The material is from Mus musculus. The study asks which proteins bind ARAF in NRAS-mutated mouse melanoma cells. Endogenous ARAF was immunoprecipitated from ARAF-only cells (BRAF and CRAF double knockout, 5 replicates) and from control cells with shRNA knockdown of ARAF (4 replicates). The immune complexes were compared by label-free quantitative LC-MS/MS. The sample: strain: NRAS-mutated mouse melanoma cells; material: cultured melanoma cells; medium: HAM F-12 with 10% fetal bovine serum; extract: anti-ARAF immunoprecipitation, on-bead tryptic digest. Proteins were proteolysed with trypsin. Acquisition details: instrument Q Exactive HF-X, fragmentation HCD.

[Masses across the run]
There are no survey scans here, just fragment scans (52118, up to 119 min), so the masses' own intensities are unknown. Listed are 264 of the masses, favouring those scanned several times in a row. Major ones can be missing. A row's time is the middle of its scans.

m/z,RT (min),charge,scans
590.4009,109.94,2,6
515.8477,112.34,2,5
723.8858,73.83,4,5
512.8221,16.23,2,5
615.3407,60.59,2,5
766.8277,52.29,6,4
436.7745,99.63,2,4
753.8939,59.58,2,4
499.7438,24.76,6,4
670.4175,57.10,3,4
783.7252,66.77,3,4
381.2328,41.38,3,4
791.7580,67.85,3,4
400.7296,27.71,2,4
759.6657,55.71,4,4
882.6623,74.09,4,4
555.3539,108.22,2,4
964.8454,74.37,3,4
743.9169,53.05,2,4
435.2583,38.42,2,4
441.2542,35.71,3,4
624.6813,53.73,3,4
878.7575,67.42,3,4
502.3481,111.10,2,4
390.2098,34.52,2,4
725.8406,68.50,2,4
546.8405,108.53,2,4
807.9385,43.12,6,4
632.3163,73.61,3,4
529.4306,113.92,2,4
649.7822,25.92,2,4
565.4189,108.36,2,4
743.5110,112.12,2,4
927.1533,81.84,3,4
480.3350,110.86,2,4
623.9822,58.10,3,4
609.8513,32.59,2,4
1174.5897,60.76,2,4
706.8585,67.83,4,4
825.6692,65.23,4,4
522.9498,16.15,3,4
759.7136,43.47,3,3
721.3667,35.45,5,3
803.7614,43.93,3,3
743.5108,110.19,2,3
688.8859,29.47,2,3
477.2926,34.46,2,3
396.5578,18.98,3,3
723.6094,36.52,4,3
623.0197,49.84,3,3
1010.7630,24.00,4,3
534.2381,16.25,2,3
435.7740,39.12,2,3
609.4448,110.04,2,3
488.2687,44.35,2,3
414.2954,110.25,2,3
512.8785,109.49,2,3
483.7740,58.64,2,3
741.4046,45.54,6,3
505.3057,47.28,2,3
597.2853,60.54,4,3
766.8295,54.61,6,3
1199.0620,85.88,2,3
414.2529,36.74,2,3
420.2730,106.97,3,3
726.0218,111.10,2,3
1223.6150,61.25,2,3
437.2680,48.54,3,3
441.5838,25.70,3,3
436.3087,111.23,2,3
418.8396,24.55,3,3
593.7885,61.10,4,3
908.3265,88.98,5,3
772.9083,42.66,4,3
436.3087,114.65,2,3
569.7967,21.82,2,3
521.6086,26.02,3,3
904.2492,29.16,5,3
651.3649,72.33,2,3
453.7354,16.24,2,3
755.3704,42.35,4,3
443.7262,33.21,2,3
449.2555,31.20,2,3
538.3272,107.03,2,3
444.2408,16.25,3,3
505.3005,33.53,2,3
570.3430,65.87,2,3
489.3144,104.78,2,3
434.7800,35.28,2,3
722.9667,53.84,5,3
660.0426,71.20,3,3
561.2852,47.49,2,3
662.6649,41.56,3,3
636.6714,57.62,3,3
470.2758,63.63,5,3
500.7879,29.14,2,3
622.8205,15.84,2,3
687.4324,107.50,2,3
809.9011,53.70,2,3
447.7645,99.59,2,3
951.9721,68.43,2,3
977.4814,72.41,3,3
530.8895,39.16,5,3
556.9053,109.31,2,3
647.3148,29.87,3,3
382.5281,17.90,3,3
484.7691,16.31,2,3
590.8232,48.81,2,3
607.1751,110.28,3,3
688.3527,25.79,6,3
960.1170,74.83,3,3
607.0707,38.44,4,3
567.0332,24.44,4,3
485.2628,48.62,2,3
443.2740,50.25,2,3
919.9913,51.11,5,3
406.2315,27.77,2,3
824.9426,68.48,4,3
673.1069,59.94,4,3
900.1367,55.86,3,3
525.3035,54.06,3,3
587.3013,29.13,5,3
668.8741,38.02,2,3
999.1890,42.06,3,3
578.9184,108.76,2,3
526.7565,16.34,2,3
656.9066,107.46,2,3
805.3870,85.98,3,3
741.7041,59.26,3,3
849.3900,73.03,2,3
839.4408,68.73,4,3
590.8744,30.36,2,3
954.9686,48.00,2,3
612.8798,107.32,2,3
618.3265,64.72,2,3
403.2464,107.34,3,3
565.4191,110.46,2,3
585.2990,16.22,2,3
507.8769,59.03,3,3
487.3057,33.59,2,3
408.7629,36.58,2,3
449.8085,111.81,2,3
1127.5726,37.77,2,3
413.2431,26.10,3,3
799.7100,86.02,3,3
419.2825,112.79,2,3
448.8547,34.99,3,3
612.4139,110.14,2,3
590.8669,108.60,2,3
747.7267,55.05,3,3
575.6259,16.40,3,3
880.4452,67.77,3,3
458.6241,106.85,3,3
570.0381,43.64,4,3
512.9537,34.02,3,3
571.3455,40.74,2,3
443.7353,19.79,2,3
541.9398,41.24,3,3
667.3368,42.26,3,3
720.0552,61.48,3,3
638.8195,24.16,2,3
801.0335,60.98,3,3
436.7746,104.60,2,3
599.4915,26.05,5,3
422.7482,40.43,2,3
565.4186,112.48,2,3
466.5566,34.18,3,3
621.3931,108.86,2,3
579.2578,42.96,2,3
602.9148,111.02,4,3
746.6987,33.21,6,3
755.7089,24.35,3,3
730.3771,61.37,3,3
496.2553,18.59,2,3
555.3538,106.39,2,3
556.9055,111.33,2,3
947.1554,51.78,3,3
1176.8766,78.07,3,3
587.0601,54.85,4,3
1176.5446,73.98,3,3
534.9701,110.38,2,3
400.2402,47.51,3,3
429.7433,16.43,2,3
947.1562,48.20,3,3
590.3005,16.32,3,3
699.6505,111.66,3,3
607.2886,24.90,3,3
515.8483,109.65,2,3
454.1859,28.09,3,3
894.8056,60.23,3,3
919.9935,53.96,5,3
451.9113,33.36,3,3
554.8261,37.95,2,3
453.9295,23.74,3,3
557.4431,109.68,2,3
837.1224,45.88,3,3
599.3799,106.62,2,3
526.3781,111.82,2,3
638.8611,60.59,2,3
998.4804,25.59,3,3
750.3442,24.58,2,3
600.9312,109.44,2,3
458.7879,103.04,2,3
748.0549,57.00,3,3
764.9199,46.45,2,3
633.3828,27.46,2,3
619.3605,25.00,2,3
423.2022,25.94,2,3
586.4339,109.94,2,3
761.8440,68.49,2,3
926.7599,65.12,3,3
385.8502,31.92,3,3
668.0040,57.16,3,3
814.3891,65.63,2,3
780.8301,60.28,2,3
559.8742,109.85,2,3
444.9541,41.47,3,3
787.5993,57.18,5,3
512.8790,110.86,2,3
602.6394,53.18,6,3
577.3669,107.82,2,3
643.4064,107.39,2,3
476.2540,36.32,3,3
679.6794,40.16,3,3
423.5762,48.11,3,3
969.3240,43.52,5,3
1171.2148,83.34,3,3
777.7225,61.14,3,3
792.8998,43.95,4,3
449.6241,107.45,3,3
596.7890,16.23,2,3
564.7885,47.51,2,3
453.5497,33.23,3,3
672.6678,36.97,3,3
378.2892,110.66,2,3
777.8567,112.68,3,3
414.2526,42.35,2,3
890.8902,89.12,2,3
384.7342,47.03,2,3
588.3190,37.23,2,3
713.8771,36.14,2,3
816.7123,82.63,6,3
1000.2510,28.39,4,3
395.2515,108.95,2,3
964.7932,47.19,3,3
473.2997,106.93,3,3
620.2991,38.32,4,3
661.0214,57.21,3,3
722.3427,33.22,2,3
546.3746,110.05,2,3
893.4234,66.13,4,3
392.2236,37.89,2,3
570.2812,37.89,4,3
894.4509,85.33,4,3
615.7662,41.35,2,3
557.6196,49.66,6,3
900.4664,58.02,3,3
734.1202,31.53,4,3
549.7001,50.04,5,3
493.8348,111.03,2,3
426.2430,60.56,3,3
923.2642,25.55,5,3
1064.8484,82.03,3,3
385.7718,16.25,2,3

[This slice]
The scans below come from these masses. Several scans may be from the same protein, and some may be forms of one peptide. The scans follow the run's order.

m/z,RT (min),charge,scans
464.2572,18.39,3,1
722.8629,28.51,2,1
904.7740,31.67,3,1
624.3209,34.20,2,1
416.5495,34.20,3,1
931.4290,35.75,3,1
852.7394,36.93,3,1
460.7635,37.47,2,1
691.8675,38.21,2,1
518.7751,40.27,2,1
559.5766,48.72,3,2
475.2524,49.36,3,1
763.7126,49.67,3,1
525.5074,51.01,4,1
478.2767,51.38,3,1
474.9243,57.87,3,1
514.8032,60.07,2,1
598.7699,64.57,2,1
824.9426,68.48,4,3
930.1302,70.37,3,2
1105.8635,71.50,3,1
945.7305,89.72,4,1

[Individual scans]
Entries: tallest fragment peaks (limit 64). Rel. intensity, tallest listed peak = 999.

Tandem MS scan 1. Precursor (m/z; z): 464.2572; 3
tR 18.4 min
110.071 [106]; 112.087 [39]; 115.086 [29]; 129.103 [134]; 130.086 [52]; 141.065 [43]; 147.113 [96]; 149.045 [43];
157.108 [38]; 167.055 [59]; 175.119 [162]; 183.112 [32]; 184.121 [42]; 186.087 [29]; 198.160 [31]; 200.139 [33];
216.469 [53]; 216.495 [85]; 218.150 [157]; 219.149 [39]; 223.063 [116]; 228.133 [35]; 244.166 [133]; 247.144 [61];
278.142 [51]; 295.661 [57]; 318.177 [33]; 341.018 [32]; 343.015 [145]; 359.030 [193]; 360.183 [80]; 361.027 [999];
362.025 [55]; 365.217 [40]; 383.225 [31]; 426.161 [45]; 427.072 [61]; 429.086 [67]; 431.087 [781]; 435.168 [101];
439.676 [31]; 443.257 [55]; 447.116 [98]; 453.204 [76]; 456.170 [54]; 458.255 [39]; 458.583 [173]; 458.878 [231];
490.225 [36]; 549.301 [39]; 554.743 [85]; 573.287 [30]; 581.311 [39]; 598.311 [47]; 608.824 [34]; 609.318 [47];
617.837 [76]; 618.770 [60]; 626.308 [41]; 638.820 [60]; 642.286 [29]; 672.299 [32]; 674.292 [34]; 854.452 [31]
Assignments:
110.071	imm(H)
112.087	imm(R-17)
157.108	y1-18
175.119	y1
278.142	b4^2
383.225	y6^2
458.255	p-18^3
458.583	p-17^3
549.301	y9^2
608.824	b10^2
609.318	y10-17^2
617.837	y10^2
626.308	b5
Candidates:
1. RHFNAPSHIRR | 0.90
Protein: Large ribosomal subunit protein uL24 (Rpl26, P61255)

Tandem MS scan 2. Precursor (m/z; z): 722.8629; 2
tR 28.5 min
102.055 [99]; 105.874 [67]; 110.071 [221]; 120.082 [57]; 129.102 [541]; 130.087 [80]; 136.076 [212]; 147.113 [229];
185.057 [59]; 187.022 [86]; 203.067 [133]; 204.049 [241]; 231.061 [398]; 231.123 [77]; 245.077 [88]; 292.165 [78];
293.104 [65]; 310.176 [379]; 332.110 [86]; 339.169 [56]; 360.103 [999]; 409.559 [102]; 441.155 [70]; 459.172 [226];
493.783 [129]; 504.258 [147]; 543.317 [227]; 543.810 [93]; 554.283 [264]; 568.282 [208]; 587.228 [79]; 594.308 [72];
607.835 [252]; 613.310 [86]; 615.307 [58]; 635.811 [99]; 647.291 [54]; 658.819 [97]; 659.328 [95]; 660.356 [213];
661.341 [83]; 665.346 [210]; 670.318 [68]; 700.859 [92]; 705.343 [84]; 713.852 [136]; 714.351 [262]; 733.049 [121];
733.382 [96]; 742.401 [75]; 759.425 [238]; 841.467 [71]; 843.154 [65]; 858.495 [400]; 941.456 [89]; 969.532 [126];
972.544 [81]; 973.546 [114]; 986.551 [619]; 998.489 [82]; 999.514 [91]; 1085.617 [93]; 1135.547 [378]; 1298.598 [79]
Assignments:
102.055	imm(E)
110.071	imm(H)
129.102	y1-18
130.087	y1-17
136.076	imm(Y)
147.113	y1
203.067	a2
231.061	b2
245.077	internal DE
292.165	y2-18
310.176	y2
332.110	a3
360.103	b3
459.172	b4
493.783	y8^2
504.258	y4
543.317	y9^2
568.282	b10^2
587.228	b5
607.835	y10^2
660.356	y5
665.346	y11^2
713.852	p-18^2
714.351	p-17^2
742.401	y6-17
759.425	y6
841.467	y7-17
858.495	y7
969.532	y8-17
986.551	y8
998.489	b9
1085.617	y9
1135.547	b10
Candidates:
1. DDEVQVVRGHYK | 0.99
Protein: Large ribosomal subunit protein uL24 (Rpl26, P61255)

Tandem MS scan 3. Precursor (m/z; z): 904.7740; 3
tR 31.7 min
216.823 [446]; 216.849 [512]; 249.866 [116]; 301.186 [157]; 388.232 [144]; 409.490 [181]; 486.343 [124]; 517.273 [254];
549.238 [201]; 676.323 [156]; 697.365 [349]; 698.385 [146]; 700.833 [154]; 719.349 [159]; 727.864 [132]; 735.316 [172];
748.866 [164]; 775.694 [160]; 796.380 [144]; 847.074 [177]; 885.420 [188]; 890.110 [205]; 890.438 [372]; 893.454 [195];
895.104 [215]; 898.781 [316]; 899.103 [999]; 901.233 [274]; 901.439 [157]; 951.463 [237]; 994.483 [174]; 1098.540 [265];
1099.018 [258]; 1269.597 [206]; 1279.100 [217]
Assignments:
388.232	y3
517.273	y4
700.833	b13^2
748.866	b14-17^2
898.781	p-18^3
899.103	p-17^3
951.463	y8
1098.540	b20^2
1269.597	b23^2
Candidates:
1. RNSSPRSPTNSSEIFTPAHEENVR | 0.60
2. other | 0.40
Protein: Mapk-regulated corepressor-interacting protein 1 (Mcrip1, Q3UGS4), if the peptide is right

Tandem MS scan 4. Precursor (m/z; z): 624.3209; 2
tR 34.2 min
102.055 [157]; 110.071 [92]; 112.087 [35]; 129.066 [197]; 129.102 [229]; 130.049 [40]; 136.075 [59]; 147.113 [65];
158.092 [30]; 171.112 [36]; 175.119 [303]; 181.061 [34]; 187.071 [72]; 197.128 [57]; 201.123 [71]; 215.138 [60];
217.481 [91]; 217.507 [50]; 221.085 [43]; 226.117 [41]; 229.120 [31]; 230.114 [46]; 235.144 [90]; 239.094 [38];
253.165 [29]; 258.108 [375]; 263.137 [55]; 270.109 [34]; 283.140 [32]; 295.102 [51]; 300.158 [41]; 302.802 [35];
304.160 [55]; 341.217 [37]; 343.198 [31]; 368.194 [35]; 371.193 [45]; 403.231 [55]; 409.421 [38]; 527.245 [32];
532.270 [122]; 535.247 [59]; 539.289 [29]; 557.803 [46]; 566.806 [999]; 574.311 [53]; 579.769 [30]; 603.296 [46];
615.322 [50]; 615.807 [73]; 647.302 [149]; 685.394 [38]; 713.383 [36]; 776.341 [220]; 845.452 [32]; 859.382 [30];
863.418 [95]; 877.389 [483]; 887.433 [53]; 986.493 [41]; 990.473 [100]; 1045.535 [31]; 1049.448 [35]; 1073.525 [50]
Assignments:
102.055	imm(E)
112.087	imm(R-17)
158.092	y1-17
175.119	y1
201.123	a2
229.120	b2
304.160	y2
368.194	b3-17
535.247	y5
557.803	y10-18^2
566.806	y10^2
615.322	p-18^2
615.807	p-17^2
685.394	a6
713.383	b6
863.418	y8
1073.525	b10
Candidates:
1. DLRSQLSSGER | 0.99
Protein: Mapk-regulated corepressor-interacting protein 1 (Mcrip1, Q3UGS4)

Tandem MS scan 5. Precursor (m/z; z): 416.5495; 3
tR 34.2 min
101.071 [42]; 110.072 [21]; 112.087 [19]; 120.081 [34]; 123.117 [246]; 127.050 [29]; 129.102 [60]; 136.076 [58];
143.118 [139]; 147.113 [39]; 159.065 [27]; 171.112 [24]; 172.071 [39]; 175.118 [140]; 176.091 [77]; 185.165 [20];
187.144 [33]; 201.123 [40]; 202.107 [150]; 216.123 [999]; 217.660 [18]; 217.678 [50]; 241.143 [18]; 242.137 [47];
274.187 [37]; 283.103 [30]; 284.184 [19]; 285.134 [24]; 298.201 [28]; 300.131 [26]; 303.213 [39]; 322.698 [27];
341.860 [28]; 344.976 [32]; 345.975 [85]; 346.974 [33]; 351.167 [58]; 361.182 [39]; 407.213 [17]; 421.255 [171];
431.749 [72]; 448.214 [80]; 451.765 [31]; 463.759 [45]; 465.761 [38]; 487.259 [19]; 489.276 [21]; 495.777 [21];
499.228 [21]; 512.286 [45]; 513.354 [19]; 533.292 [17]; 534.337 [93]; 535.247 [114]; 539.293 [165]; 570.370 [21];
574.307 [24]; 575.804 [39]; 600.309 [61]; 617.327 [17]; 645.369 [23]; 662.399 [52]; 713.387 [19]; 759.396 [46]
Same neutral mass as scan 4, in a different charge state and at about the same time. Recurring here: scan 4's b6, y1 and y5.
Assignments:
101.071	imm(Q)
112.087	imm(R-17)
175.118	y1
201.123	a2
361.182	y3
448.214	y4
535.247	y5
600.309	b5
713.387	b6
Candidates:
1. DLRSQLSSGER | 0.90
Protein: Mapk-regulated corepressor-interacting protein 1 (Mcrip1, Q3UGS4)
Probably co-isolated: GNQIFVR (2+), giving b2 172.071, y2 274.187, b3 300.131, y3 421.255, y4 534.337, y5 662.399

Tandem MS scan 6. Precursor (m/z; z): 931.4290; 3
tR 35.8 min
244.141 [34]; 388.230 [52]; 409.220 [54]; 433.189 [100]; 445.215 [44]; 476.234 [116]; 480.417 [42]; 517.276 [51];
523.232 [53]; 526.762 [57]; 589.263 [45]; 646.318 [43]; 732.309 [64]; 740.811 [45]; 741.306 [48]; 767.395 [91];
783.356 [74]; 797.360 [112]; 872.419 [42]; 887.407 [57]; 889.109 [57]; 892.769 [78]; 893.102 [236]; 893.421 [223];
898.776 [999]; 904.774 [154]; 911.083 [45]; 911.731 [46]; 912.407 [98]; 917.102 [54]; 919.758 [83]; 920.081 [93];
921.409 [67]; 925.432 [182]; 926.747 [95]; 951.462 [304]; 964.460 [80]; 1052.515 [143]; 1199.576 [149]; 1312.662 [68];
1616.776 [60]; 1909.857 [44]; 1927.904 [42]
Assignments:
388.230	y3
433.189	b7^2
445.215	b4
476.234	y8^2
517.276	y4
523.232	b9-18^2
526.762	y9^2
589.263	b10^2
646.318	y5
732.309	b13-17^2
740.811	b13^2
741.306	b13^2+i
767.395	b7-98
797.360	b14^2
872.419	b16-98^2
898.776	p-98^3
912.407	b16-18^2
921.409	b16^2
925.432	p-18^3
951.462	y8
964.460	y17^2
1052.515	y9
1199.576	y10
1312.662	y11
1927.904	y17
Candidates:
1. RNSSPRS(+79.97)PTNSSEIFTPAHEENVR | 0.85
2. other | 0.15
Protein: Mapk-regulated corepressor-interacting protein 1 (Mcrip1, Q3UGS4)

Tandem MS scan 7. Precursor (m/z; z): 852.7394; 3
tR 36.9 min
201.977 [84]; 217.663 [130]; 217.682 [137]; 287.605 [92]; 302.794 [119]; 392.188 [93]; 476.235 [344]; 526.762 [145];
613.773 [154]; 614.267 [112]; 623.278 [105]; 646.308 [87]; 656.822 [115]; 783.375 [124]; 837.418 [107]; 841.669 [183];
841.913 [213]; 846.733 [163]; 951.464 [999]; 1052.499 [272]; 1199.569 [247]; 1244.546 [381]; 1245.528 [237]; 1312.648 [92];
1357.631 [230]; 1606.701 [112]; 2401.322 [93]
Relative to scan 6, this peptide measures about 236.07 Da lighter. Recurring here: scan 6's y5, y8, y8^2, y9, y9^2, y10 and y11.
Assignments:
392.188	y6^2
476.235	y8^2
526.762	y9^2
613.773	b12-18^2
614.267	b12-17^2
646.308	y5
783.375	y6
846.733	p-18^3
951.464	y8
1052.499	y9
1199.569	y10
1244.546	b12
1312.648	y11
1357.631	b13
Candidates:
1. NSSPRSPTNSSEIFTPAHEENVR | 0.90
Protein: Mapk-regulated corepressor-interacting protein 1 (Mcrip1, Q3UGS4)

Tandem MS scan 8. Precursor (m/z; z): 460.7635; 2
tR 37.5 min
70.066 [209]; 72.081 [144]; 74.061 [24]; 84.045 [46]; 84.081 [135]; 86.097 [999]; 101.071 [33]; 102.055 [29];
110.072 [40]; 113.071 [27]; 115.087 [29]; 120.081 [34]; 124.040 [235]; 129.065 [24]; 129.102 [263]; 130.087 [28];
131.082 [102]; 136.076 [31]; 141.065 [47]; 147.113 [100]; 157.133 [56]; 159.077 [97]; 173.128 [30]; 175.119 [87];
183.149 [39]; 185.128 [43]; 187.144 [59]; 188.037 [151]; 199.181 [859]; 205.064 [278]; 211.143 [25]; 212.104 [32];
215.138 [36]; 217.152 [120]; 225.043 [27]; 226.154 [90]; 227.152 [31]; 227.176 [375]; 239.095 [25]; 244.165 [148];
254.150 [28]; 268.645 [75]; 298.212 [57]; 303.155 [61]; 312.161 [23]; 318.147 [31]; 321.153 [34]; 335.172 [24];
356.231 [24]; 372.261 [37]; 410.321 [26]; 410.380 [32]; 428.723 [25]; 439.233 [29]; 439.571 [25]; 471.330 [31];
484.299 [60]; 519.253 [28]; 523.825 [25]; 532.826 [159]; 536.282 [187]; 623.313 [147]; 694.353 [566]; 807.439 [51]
Assignments:
70.066	imm(P)
74.061	imm(T)
86.097	imm(L/I)
131.082	internal AS-28
136.076	imm(Y)
141.065	internal AS-18
157.133	internal LA-28
159.077	internal AS
175.119	y1
185.128	internal LA
199.181	a2
227.176	b2
268.645	y4^2
298.212	b3
303.155	y5-18^2
312.161	y5^2
321.153	y2-17
439.233	y3
519.253	y4-17
536.282	y4
623.313	y5
694.353	y6
807.439	y7
Candidates:
1. LLASPTYR | 0.99
Protein: Ribosome biogenesis protein SLX9 homolog (Slx9, P58468)

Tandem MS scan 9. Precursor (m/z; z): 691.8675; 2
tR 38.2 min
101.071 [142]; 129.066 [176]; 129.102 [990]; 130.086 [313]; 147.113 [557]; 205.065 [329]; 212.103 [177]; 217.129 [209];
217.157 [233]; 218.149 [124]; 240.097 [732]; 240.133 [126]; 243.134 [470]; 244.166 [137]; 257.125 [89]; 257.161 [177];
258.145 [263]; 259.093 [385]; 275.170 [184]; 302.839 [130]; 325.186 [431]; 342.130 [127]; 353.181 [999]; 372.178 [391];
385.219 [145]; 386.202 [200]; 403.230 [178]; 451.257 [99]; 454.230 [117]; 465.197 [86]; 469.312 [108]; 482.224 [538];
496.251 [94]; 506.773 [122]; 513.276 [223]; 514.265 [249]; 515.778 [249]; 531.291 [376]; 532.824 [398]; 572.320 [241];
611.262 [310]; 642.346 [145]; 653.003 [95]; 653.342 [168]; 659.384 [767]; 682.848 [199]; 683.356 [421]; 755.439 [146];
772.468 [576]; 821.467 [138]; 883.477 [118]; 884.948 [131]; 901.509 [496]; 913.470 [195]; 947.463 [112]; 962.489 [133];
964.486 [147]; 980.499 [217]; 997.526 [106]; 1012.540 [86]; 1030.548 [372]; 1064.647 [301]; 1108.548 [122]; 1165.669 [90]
Assignments:
101.071	imm(Q)
129.102	y1-18
130.086	y1-17
147.113	y1
212.103	a2
240.097	b2
243.134	internal LE
257.125	internal QQ
257.161	y2-18
258.145	y2-17
259.093	internal EE
275.170	y2
325.186	a3
353.181	b3
372.178	internal LEE
385.219	y3-18
386.202	y3-17
403.230	y3
451.257	y7^2
454.230	a4
465.197	b4-17
482.224	b4
506.773	y8-18^2
513.276	y4-18
514.265	y4-17
515.778	y8^2
531.291	y4
572.320	y9^2
611.262	b5
642.346	y5-17
659.384	y5
683.356	p-17^2
755.439	y6-17
772.468	y6
901.509	y7
962.489	b8-18
980.499	b8
1012.540	y8-18
1030.548	y8
1108.548	b9
Candidates:
1. (-17.03)-QQLEELKQQQK | 0.99
Protein: Guanine nucleotide-binding protein-like 3 (Gnl3, Q8CI11)

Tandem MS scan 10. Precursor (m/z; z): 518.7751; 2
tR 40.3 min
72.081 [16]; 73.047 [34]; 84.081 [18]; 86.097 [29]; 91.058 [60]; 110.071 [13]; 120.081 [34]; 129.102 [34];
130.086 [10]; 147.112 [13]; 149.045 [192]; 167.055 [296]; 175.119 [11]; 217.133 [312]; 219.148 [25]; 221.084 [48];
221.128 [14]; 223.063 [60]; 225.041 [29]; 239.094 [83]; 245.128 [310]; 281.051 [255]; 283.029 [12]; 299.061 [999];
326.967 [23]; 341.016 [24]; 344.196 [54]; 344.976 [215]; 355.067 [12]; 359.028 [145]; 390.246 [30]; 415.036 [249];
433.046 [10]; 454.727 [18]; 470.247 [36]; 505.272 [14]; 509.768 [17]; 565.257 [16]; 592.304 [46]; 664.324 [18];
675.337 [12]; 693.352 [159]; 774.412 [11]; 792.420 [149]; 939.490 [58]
Assignments:
72.081	imm(V)
84.081	imm(K-17)
120.081	imm(F)
129.102	y1-18
130.086	y1-17
147.112	y1
217.133	a2
245.128	b2
344.196	b3
390.246	y3
470.247	y8^2
505.272	y4
509.768	p-18^2
592.304	y5
675.337	y6-18
693.352	y6
774.412	y7-18
792.420	y7
939.490	y8
Candidates:
1. PFVTSDRSK | 0.99
Protein: Large ribosomal subunit protein uL24 (Rpl26, P61255)

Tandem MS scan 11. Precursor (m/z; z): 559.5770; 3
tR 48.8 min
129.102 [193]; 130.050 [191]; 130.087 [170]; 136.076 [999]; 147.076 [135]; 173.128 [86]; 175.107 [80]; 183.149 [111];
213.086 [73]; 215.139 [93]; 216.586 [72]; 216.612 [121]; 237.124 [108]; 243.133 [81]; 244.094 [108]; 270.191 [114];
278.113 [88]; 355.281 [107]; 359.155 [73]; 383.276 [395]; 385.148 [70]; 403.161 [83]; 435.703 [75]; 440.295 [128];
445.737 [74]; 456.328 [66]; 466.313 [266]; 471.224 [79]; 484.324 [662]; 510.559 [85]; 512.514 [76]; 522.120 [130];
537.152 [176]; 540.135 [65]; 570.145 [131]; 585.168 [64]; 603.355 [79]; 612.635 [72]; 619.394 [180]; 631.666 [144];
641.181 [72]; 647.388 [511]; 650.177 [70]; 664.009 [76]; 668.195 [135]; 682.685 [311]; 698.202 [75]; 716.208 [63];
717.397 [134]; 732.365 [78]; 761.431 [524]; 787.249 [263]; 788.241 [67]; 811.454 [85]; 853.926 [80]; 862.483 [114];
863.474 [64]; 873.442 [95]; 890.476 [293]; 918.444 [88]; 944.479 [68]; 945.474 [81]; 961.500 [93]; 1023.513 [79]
Assignments:
130.050	y1-17
136.076	imm(Y)
147.076	y1
213.086	internal PD
215.139	internal IT
244.094	y2-18
270.191	b2
278.113	internal YN
355.281	a3
359.155	y3
383.276	b3
445.737	b7^2
456.328	a4
466.313	b4-18
484.324	b4
585.168	y5
619.394	a5
647.388	b5
698.202	y6-18
716.208	y6
761.431	b6
787.249	y7
873.442	b7-17
890.476	b7
944.479	b8-17
945.474	b8-17+i
961.500	b8
Candidates:
1. RIITYNEAMDSPDQ and an aluminium ion in place of three protons (+23.958 Da), position not fixed by the fragments | 0.90
Protein: FMR1-interacting protein NUFIP2 (Nufip2, Q5F2E7)

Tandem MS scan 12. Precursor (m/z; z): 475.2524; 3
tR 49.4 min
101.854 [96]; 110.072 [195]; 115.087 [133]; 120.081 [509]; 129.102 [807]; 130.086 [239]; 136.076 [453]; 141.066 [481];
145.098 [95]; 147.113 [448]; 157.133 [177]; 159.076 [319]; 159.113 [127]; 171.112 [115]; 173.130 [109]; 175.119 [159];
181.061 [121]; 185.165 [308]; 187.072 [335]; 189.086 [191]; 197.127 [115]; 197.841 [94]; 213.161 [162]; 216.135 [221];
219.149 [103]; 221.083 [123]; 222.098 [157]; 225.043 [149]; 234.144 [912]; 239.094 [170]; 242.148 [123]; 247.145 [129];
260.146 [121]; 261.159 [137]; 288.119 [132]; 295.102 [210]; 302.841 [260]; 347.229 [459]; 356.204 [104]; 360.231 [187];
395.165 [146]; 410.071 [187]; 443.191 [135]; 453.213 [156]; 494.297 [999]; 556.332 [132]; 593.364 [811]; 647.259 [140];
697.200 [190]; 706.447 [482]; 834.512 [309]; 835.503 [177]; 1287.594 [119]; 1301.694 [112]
Assignments:
120.081	imm(F)
129.102	y1-18
130.086	y1-17
147.113	y1
159.076	a2
185.165	internal LV-28
187.072	b2
189.086	internal TS
213.161	internal LV
216.135	y2-18
219.149	internal VF-28
234.144	y2
242.148	internal GAL
247.145	internal VF
261.159	internal FL
288.119	b3
347.229	y3
494.297	y4
593.364	y5
647.259	b7
706.447	y6
834.512	y8
Candidates:
1. ADTSSQGALVFLSK | 0.99
Protein: FMR1-interacting protein NUFIP2 (Nufip2, Q5F2E7)

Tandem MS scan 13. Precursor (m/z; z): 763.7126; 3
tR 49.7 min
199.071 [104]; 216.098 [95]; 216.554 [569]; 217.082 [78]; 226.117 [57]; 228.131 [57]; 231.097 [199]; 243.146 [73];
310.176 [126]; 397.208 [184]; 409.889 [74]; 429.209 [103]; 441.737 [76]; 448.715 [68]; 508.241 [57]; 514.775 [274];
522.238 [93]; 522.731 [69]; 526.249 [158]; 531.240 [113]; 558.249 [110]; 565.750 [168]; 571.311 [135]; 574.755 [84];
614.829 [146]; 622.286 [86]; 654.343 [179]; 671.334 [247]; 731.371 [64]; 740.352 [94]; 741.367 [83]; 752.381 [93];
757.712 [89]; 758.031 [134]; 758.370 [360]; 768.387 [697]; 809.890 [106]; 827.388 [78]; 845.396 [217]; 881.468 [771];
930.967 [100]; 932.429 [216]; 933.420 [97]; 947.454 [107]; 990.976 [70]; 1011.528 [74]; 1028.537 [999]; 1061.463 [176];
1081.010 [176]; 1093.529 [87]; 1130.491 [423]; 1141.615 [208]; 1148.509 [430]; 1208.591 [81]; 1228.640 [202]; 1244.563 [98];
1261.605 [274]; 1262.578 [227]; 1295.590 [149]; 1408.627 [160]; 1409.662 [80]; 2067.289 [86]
Assignments:
199.071	internal SE-18
217.082	internal SE
228.131	internal IN
243.146	internal NK
310.176	y2
397.208	y3
429.209	b4
508.241	y4-18
514.775	y8^2
522.238	b10-18^2
522.731	b10-17^2
526.249	y4
531.240	b10^2
558.249	b5
565.750	b11-18^2
571.311	y9^2
574.755	b11^2
614.829	y10^2
622.286	b12-18^2
654.343	y5
671.334	b6
740.352	b7-18
757.712	p-18^3
758.031	p-17^3
758.370	b7
768.387	y6
809.890	y14^2
827.388	b8-18
845.396	b8
881.468	y7
930.967	y16^2
932.429	b9
1028.537	y8
1061.463	b10
1081.010	y19^2
1130.491	b11-18
1141.615	y9
1148.509	b11
1228.640	y10
1244.563	b12-17
Candidates:
1. KGQDELSSSESLFINKESYK | 0.99
Protein: Myeloid cell nuclear differentiation antigen-like protein (Mndal, D0QMC3) (or a close relative)

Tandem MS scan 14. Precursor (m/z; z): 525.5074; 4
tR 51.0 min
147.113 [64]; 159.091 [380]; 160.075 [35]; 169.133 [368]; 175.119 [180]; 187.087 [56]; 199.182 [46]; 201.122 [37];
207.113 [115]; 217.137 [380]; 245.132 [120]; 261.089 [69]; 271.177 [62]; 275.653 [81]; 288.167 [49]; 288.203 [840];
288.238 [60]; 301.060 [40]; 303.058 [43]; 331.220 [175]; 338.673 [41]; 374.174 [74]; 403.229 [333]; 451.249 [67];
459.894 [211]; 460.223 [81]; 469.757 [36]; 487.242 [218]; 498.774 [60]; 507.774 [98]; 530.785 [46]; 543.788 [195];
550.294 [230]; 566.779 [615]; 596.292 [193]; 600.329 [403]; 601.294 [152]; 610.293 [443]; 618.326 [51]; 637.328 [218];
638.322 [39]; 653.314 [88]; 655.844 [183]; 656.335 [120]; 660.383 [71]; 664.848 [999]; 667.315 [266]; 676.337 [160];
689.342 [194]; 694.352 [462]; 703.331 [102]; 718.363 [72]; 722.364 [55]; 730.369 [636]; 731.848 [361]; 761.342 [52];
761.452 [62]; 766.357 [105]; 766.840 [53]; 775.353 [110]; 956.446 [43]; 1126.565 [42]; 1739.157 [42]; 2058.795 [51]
Assignments:
159.091	imm(W)
175.119	y1
271.177	y2-17
275.653	y4^2
288.203	y2
338.673	y6-18^2
403.229	y3
487.242	b4-18
550.294	y4
566.779	b9^2
600.329	b5-18
601.294	b10-18^2
610.293	b10^2
618.326	b5
637.328	y5
676.337	y6-18
694.352	y6
703.331	b11^2
731.848	b12^2
766.357	b13-18^2
766.840	b13-17^2
775.353	b13^2
Candidates:
1. YQRGLERNDSWGSFDLR | 0.99
Protein: FMR1-interacting protein NUFIP2 (Nufip2, Q5F2E7)

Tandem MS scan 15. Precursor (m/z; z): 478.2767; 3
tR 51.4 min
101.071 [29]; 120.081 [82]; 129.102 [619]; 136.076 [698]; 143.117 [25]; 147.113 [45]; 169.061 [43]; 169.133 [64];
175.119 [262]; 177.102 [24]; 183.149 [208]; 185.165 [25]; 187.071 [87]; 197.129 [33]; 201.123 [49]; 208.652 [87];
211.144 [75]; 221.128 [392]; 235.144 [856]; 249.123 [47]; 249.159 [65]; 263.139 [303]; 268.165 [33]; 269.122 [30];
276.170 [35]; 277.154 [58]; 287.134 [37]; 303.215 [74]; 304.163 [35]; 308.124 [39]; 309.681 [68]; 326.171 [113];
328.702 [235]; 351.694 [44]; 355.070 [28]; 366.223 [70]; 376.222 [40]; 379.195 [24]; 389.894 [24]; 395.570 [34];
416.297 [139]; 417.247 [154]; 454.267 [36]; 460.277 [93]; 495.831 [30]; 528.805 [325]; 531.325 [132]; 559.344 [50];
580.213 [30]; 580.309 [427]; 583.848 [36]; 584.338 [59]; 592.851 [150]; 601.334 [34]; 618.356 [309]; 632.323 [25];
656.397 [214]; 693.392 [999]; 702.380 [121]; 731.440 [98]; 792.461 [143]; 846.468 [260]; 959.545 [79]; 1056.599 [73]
Assignments:
120.081	imm(F)
175.119	y1
208.652	y3^2
221.128	a2
249.123	b2
303.215	y2
309.681	y5^2
326.171	internal PID
351.694	b6^2
366.223	y6^2
395.570	y10^3
416.297	y3
454.267	internal KPID
528.805	y9^2
531.325	y4
583.848	y10-18^2
584.338	y10-17^2
592.851	y10^2
601.334	y5-17
618.356	y5
702.380	b6
731.440	y6
846.468	y7
959.545	y8
1056.599	y9
Candidates:
1. TFKPIDLSDLKR | 0.99
Protein: Mapk-regulated corepressor-interacting protein 1 (Mcrip1, Q3UGS4)

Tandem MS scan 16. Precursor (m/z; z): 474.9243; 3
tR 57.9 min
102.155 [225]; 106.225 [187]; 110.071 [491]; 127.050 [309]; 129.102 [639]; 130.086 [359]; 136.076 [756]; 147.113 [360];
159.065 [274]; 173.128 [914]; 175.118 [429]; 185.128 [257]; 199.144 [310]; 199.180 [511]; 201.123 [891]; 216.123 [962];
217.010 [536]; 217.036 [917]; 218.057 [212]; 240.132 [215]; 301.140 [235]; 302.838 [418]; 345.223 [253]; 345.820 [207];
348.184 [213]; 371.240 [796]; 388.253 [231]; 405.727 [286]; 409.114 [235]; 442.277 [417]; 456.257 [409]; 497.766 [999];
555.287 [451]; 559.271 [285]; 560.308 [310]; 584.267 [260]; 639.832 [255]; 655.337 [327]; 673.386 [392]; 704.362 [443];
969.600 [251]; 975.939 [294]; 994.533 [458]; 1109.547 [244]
Assignments:
110.071	imm(H)
129.102	y1-18
130.086	y1-17
147.113	y1
173.128	a2
201.123	b2
388.253	y3
405.727	y7^2
497.766	y9^2
555.287	y10^2
560.308	y5
655.337	y12^2
673.386	y6
994.533	y9
1109.547	y10
Candidates:
1. LSLDPSHIGDLQK | 0.99
Protein: FMR1-interacting protein NUFIP2 (Nufip2, Q5F2E7)

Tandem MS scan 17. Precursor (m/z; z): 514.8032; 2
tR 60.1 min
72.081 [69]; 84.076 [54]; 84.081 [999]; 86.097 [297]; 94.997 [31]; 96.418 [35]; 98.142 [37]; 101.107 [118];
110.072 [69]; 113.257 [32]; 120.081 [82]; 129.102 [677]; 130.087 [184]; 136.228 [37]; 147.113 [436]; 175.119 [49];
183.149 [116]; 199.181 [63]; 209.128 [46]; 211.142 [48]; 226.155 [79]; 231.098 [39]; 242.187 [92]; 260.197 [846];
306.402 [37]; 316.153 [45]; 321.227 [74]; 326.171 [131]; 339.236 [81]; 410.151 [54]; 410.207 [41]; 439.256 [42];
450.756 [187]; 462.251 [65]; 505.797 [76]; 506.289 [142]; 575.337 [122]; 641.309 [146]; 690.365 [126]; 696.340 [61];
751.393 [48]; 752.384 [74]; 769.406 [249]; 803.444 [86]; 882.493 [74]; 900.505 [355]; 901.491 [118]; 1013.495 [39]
Assignments:
84.081	imm(K-17)
86.097	imm(L/I)
101.107	a1
129.102	y1-18
130.087	y1-17
147.113	y1
183.149	internal PI-28
209.128	b2-17
211.142	internal PI
226.155	b2
242.187	y2-18
260.197	y2
321.227	b3-18
326.171	internal PID
339.236	b3
439.256	internal PIDL
450.756	y8^2
462.251	y4
505.797	p-18^2
506.289	p-17^2
575.337	y5
641.309	internal PIDLSD
690.365	y6
751.393	b7-18
752.384	b7-17
769.406	b7
803.444	y7
882.493	b8
900.505	y8
Candidates:
1. KPIDLSDLK | 0.99
Protein: Mapk-regulated corepressor-interacting protein 1 (Mcrip1, Q3UGS4)

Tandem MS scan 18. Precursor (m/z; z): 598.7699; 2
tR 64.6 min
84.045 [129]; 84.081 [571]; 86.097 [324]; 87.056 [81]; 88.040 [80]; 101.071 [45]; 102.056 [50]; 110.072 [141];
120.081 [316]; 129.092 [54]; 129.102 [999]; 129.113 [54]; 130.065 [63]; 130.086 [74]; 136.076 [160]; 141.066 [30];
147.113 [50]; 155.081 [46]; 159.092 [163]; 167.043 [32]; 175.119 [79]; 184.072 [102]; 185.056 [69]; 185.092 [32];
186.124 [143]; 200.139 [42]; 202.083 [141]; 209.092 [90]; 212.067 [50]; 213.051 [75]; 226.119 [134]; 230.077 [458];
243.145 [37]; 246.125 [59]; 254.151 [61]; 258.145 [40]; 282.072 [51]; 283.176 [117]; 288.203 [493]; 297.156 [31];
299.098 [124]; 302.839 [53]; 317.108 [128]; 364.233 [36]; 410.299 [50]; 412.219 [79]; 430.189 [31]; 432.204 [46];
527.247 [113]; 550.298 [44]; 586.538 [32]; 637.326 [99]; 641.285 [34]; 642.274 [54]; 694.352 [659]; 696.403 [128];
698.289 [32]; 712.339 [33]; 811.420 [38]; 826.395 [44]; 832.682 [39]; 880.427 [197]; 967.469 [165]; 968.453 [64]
Compared with scan 14, the neutral mass is about 902.48 Da lighter. Recurring here: scan 14's y1, y2, y4, y5 and y6.
Assignments:
86.097	imm(L/I)
87.056	a1
88.040	imm(D)
120.081	imm(F)
129.113	imm(R)
159.092	imm(W)
175.119	y1
202.083	a2
212.067	b2-18
213.051	b2-17
230.077	b2
288.203	y2
299.098	b3-18
317.108	b3
432.204	y7-17^2
550.298	y4
637.326	y5
694.352	y6
880.427	y7
967.469	y8
Candidates:
1. NDSWGSFDLR | 0.99
Protein: FMR1-interacting protein NUFIP2 (Nufip2, Q5F2E7)

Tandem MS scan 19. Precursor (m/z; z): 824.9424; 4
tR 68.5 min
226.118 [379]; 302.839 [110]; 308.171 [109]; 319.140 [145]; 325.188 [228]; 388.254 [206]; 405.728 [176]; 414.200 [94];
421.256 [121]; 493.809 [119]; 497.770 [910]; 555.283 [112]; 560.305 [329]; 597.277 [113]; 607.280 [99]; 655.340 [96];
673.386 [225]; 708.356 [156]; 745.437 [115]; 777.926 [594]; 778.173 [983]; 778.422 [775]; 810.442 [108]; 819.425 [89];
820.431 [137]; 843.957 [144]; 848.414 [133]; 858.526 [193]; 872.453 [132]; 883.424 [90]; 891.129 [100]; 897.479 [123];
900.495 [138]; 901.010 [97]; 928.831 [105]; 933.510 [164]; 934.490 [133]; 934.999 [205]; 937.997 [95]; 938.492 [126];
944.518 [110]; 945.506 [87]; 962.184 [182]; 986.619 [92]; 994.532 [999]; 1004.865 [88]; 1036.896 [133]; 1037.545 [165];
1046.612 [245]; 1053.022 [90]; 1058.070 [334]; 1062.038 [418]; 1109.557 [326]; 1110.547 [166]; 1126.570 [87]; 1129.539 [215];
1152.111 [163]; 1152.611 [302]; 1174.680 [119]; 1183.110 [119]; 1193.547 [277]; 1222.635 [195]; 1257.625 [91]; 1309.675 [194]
Compared with scan 16, the neutral mass is about 1873.99 Da heavier. Recurring here: that scan's y5, y6, y7^2, y9, y9^2, y10, y10^2 and y12^2.
Assignments:
226.118	internal PQ
308.171	internal LGH
325.188	internal PQV
388.254	y3
405.728	y7^2
414.200	b4
421.256	internal LGHI
497.770	y9^2
555.283	y10^2
560.305	y5
607.280	internal PSHIGD
655.340	y12^2
673.386	y6
708.356	y21^3
777.926	y30^4
778.173	y30^4+i
778.422	y30^4+2i
810.442	y7
819.425	y16^2
820.431	b8
891.129	y26^3
897.479	y8
928.831	y27^3
933.510	b9
937.997	b19^2
938.492	b19^2+i
994.532	y9
1036.896	y30^3
1046.612	b10
1053.022	y21-18^2
1062.038	y21^2
1109.557	y10
1152.111	b23^2
1152.611	b23^2+i
1174.680	b11
1222.635	y11
1309.675	y12
Candidates:
1. TSPQVLGHILKPGTTESGALSLDPSHIGDLQK | 0.99
Protein: FMR1-interacting protein NUFIP2 (Nufip2, Q5F2E7)

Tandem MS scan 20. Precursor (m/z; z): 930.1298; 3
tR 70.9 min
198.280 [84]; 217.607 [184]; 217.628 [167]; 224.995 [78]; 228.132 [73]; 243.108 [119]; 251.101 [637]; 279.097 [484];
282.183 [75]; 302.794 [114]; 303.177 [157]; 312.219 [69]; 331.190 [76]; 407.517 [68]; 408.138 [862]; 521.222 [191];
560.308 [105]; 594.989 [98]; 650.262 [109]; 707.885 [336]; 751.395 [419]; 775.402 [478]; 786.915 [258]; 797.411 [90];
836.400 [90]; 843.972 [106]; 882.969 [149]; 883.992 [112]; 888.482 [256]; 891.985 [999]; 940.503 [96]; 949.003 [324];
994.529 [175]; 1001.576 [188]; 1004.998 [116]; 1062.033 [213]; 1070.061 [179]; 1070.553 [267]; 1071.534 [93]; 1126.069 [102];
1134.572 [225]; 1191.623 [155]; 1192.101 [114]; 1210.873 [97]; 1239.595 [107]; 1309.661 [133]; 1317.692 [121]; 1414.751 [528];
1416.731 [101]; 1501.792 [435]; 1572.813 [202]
Assignments:
243.108	internal NQ
251.101	a2
279.097	b2
303.177	y2
408.138	b3
521.222	b4
560.308	y4
650.262	b5
707.885	y13^2
751.395	y14^2
775.402	y7
786.915	y15^2
882.969	y17-18^2
888.482	y8
891.985	y17^2
940.503	y18-17^2
949.003	y18^2
1001.576	y9
1070.061	y20^2
1126.069	y21-17^2
1134.572	y21^2
1317.692	y12
1414.751	y13
1501.792	y14
1572.813	y15
Candidates:
1. DYEIENQNPLASPTNTLLGSAKEQR | 0.99
Protein: FMR1-interacting protein NUFIP2 (Nufip2, Q5F2E7)

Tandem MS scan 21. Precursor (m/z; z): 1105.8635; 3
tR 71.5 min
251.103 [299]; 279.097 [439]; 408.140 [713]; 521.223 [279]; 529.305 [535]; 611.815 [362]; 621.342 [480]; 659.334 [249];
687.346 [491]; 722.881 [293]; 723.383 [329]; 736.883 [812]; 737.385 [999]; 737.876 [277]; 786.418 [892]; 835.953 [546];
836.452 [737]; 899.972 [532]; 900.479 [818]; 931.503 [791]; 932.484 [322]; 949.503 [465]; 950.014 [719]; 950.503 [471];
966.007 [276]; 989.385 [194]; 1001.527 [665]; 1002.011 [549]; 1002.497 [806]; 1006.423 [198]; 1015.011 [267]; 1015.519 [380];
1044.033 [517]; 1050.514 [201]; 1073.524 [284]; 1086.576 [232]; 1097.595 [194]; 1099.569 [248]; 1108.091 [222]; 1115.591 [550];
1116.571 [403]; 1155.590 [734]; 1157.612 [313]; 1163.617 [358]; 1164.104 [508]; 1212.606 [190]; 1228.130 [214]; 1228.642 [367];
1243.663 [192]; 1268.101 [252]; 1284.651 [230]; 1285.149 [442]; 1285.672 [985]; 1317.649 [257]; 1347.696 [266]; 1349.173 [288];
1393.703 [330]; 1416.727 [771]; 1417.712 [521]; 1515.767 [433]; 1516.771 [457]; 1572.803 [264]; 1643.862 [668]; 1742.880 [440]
Compared with scan 20, the neutral mass is about 527.20 Da heavier. The peaks in common include scan 20's b2, b3 and b4. Shifted by that mass, divided by the ion's charge: scan 20's y14^2 to 1015.011 (y17^2 here), y15^2 to 1050.514 (y18^2 here), y17^2 to 1155.590 (y20^2 here), y18^2 to 1212.606 (y21^2 here).
Assignments:
251.103	a2
279.097	b2
408.140	b3
521.223	b4
611.815	y10^2
931.503	y16^2
966.007	y17-98^2
989.385	b8-17
1001.527	y18-98^2
1006.423	b8
1015.011	y17^2
1015.519	y17^2+i
1050.514	y18^2
1155.590	y20^2
1163.617	y21-98^2
1212.606	y21^2
1268.101	y22-17^2
1284.651	y23-98^2
1285.149	y23-98^2+i
1349.173	y24-98^2
Candidates:
1. DYEIENQNPLAS(+79.97)PTNTLLGSAKEQRYQR | 0.90
Protein: FMR1-interacting protein NUFIP2 (Nufip2, Q5F2E7)

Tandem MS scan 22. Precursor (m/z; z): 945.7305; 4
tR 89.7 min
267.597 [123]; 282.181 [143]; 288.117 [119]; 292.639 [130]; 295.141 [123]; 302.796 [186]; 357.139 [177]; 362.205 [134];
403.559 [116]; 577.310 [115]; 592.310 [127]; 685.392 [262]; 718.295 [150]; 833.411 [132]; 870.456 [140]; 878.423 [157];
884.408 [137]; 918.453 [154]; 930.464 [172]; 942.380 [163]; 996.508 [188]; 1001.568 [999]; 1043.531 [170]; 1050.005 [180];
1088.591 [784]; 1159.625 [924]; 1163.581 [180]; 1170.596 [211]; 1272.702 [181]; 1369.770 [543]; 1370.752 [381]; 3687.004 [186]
Assignments:
282.181	internal PLA
288.117	b3
357.139	b4-18
362.205	y4
685.392	y14^2
718.295	b8
833.411	b16-18^2
930.464	b10
1001.568	y10
1088.591	y11
1159.625	y12
1272.702	y13
1369.770	y14
Candidates:
1. ADTSSQGALVFLSKDYEIENQNPLASPTNTLLGSAK | 0.90
Protein: FMR1-interacting protein NUFIP2 (Nufip2, Q5F2E7)

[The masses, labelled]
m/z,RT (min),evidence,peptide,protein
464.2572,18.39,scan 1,RHFNAPSHIRR,Rpl26
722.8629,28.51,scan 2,DDEVQVVRGHYK,Rpl26
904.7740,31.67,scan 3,RNSSPRSPTNSSEIFTPAHEENVR (uncertain),"Mcrip1, if the peptide is right"
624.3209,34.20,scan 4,DLRSQLSSGER,Mcrip1
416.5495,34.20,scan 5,DLRSQLSSGER,Mcrip1
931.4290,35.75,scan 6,RNSSPRS(+79.97)PTNSSEIFTPAHEENVR,Mcrip1
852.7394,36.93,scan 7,NSSPRSPTNSSEIFTPAHEENVR,Mcrip1
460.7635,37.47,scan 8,LLASPTYR,Slx9
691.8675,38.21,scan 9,(-17.03)-QQLEELKQQQK,Gnl3
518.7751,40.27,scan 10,PFVTSDRSK,Rpl26
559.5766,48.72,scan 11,RIITYNEAMDSPDQ with an aluminium ion in place of three protons (+23.958 Da); the site is not settled,Nufip2
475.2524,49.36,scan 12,ADTSSQGALVFLSK,Nufip2
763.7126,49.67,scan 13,KGQDELSSSESLFINKESYK,Mndal (or a close relative)
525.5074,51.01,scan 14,YQRGLERNDSWGSFDLR,Nufip2
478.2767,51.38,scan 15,TFKPIDLSDLKR,Mcrip1
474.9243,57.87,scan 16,LSLDPSHIGDLQK,Nufip2
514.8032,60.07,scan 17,KPIDLSDLK,Mcrip1
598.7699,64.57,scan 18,NDSWGSFDLR,Nufip2
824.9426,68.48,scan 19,TSPQVLGHILKPGTTESGALSLDPSHIGDLQK,Nufip2
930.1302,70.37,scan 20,DYEIENQNPLASPTNTLLGSAKEQR,Nufip2
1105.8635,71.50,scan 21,DYEIENQNPLAS(+79.97)PTNTLLGSAKEQRYQR,Nufip2
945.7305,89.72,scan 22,ADTSSQGALVFLSKDYEIENQNPLASPTNTLLGSAK,Nufip2

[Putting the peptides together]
- Scans 1, 2 and 10: 3 peptides of Large ribosomal subunit protein uL24 (Rpl26, P61255). These scans cover residues 5-13, 17-27 and 52-63 of its 145 residues.
- Scans 4, 5, 6, 7, 15 and 17: 5 peptides of Mapk-regulated corepressor-interacting protein 1 (Mcrip1, Q3UGS4). These scans cover residues 15-38, 50-60 and 77-88 of its 97 residues. Scan 3 may belong here too.
- Scans 11, 12, 14, 16, 18, 19, 20, 21 and 22: 9 peptides of FMR1-interacting protein NUFIP2 (Nufip2, Q5F2E7). These scans cover residues 569-656 and 679-692 of its 692 residues.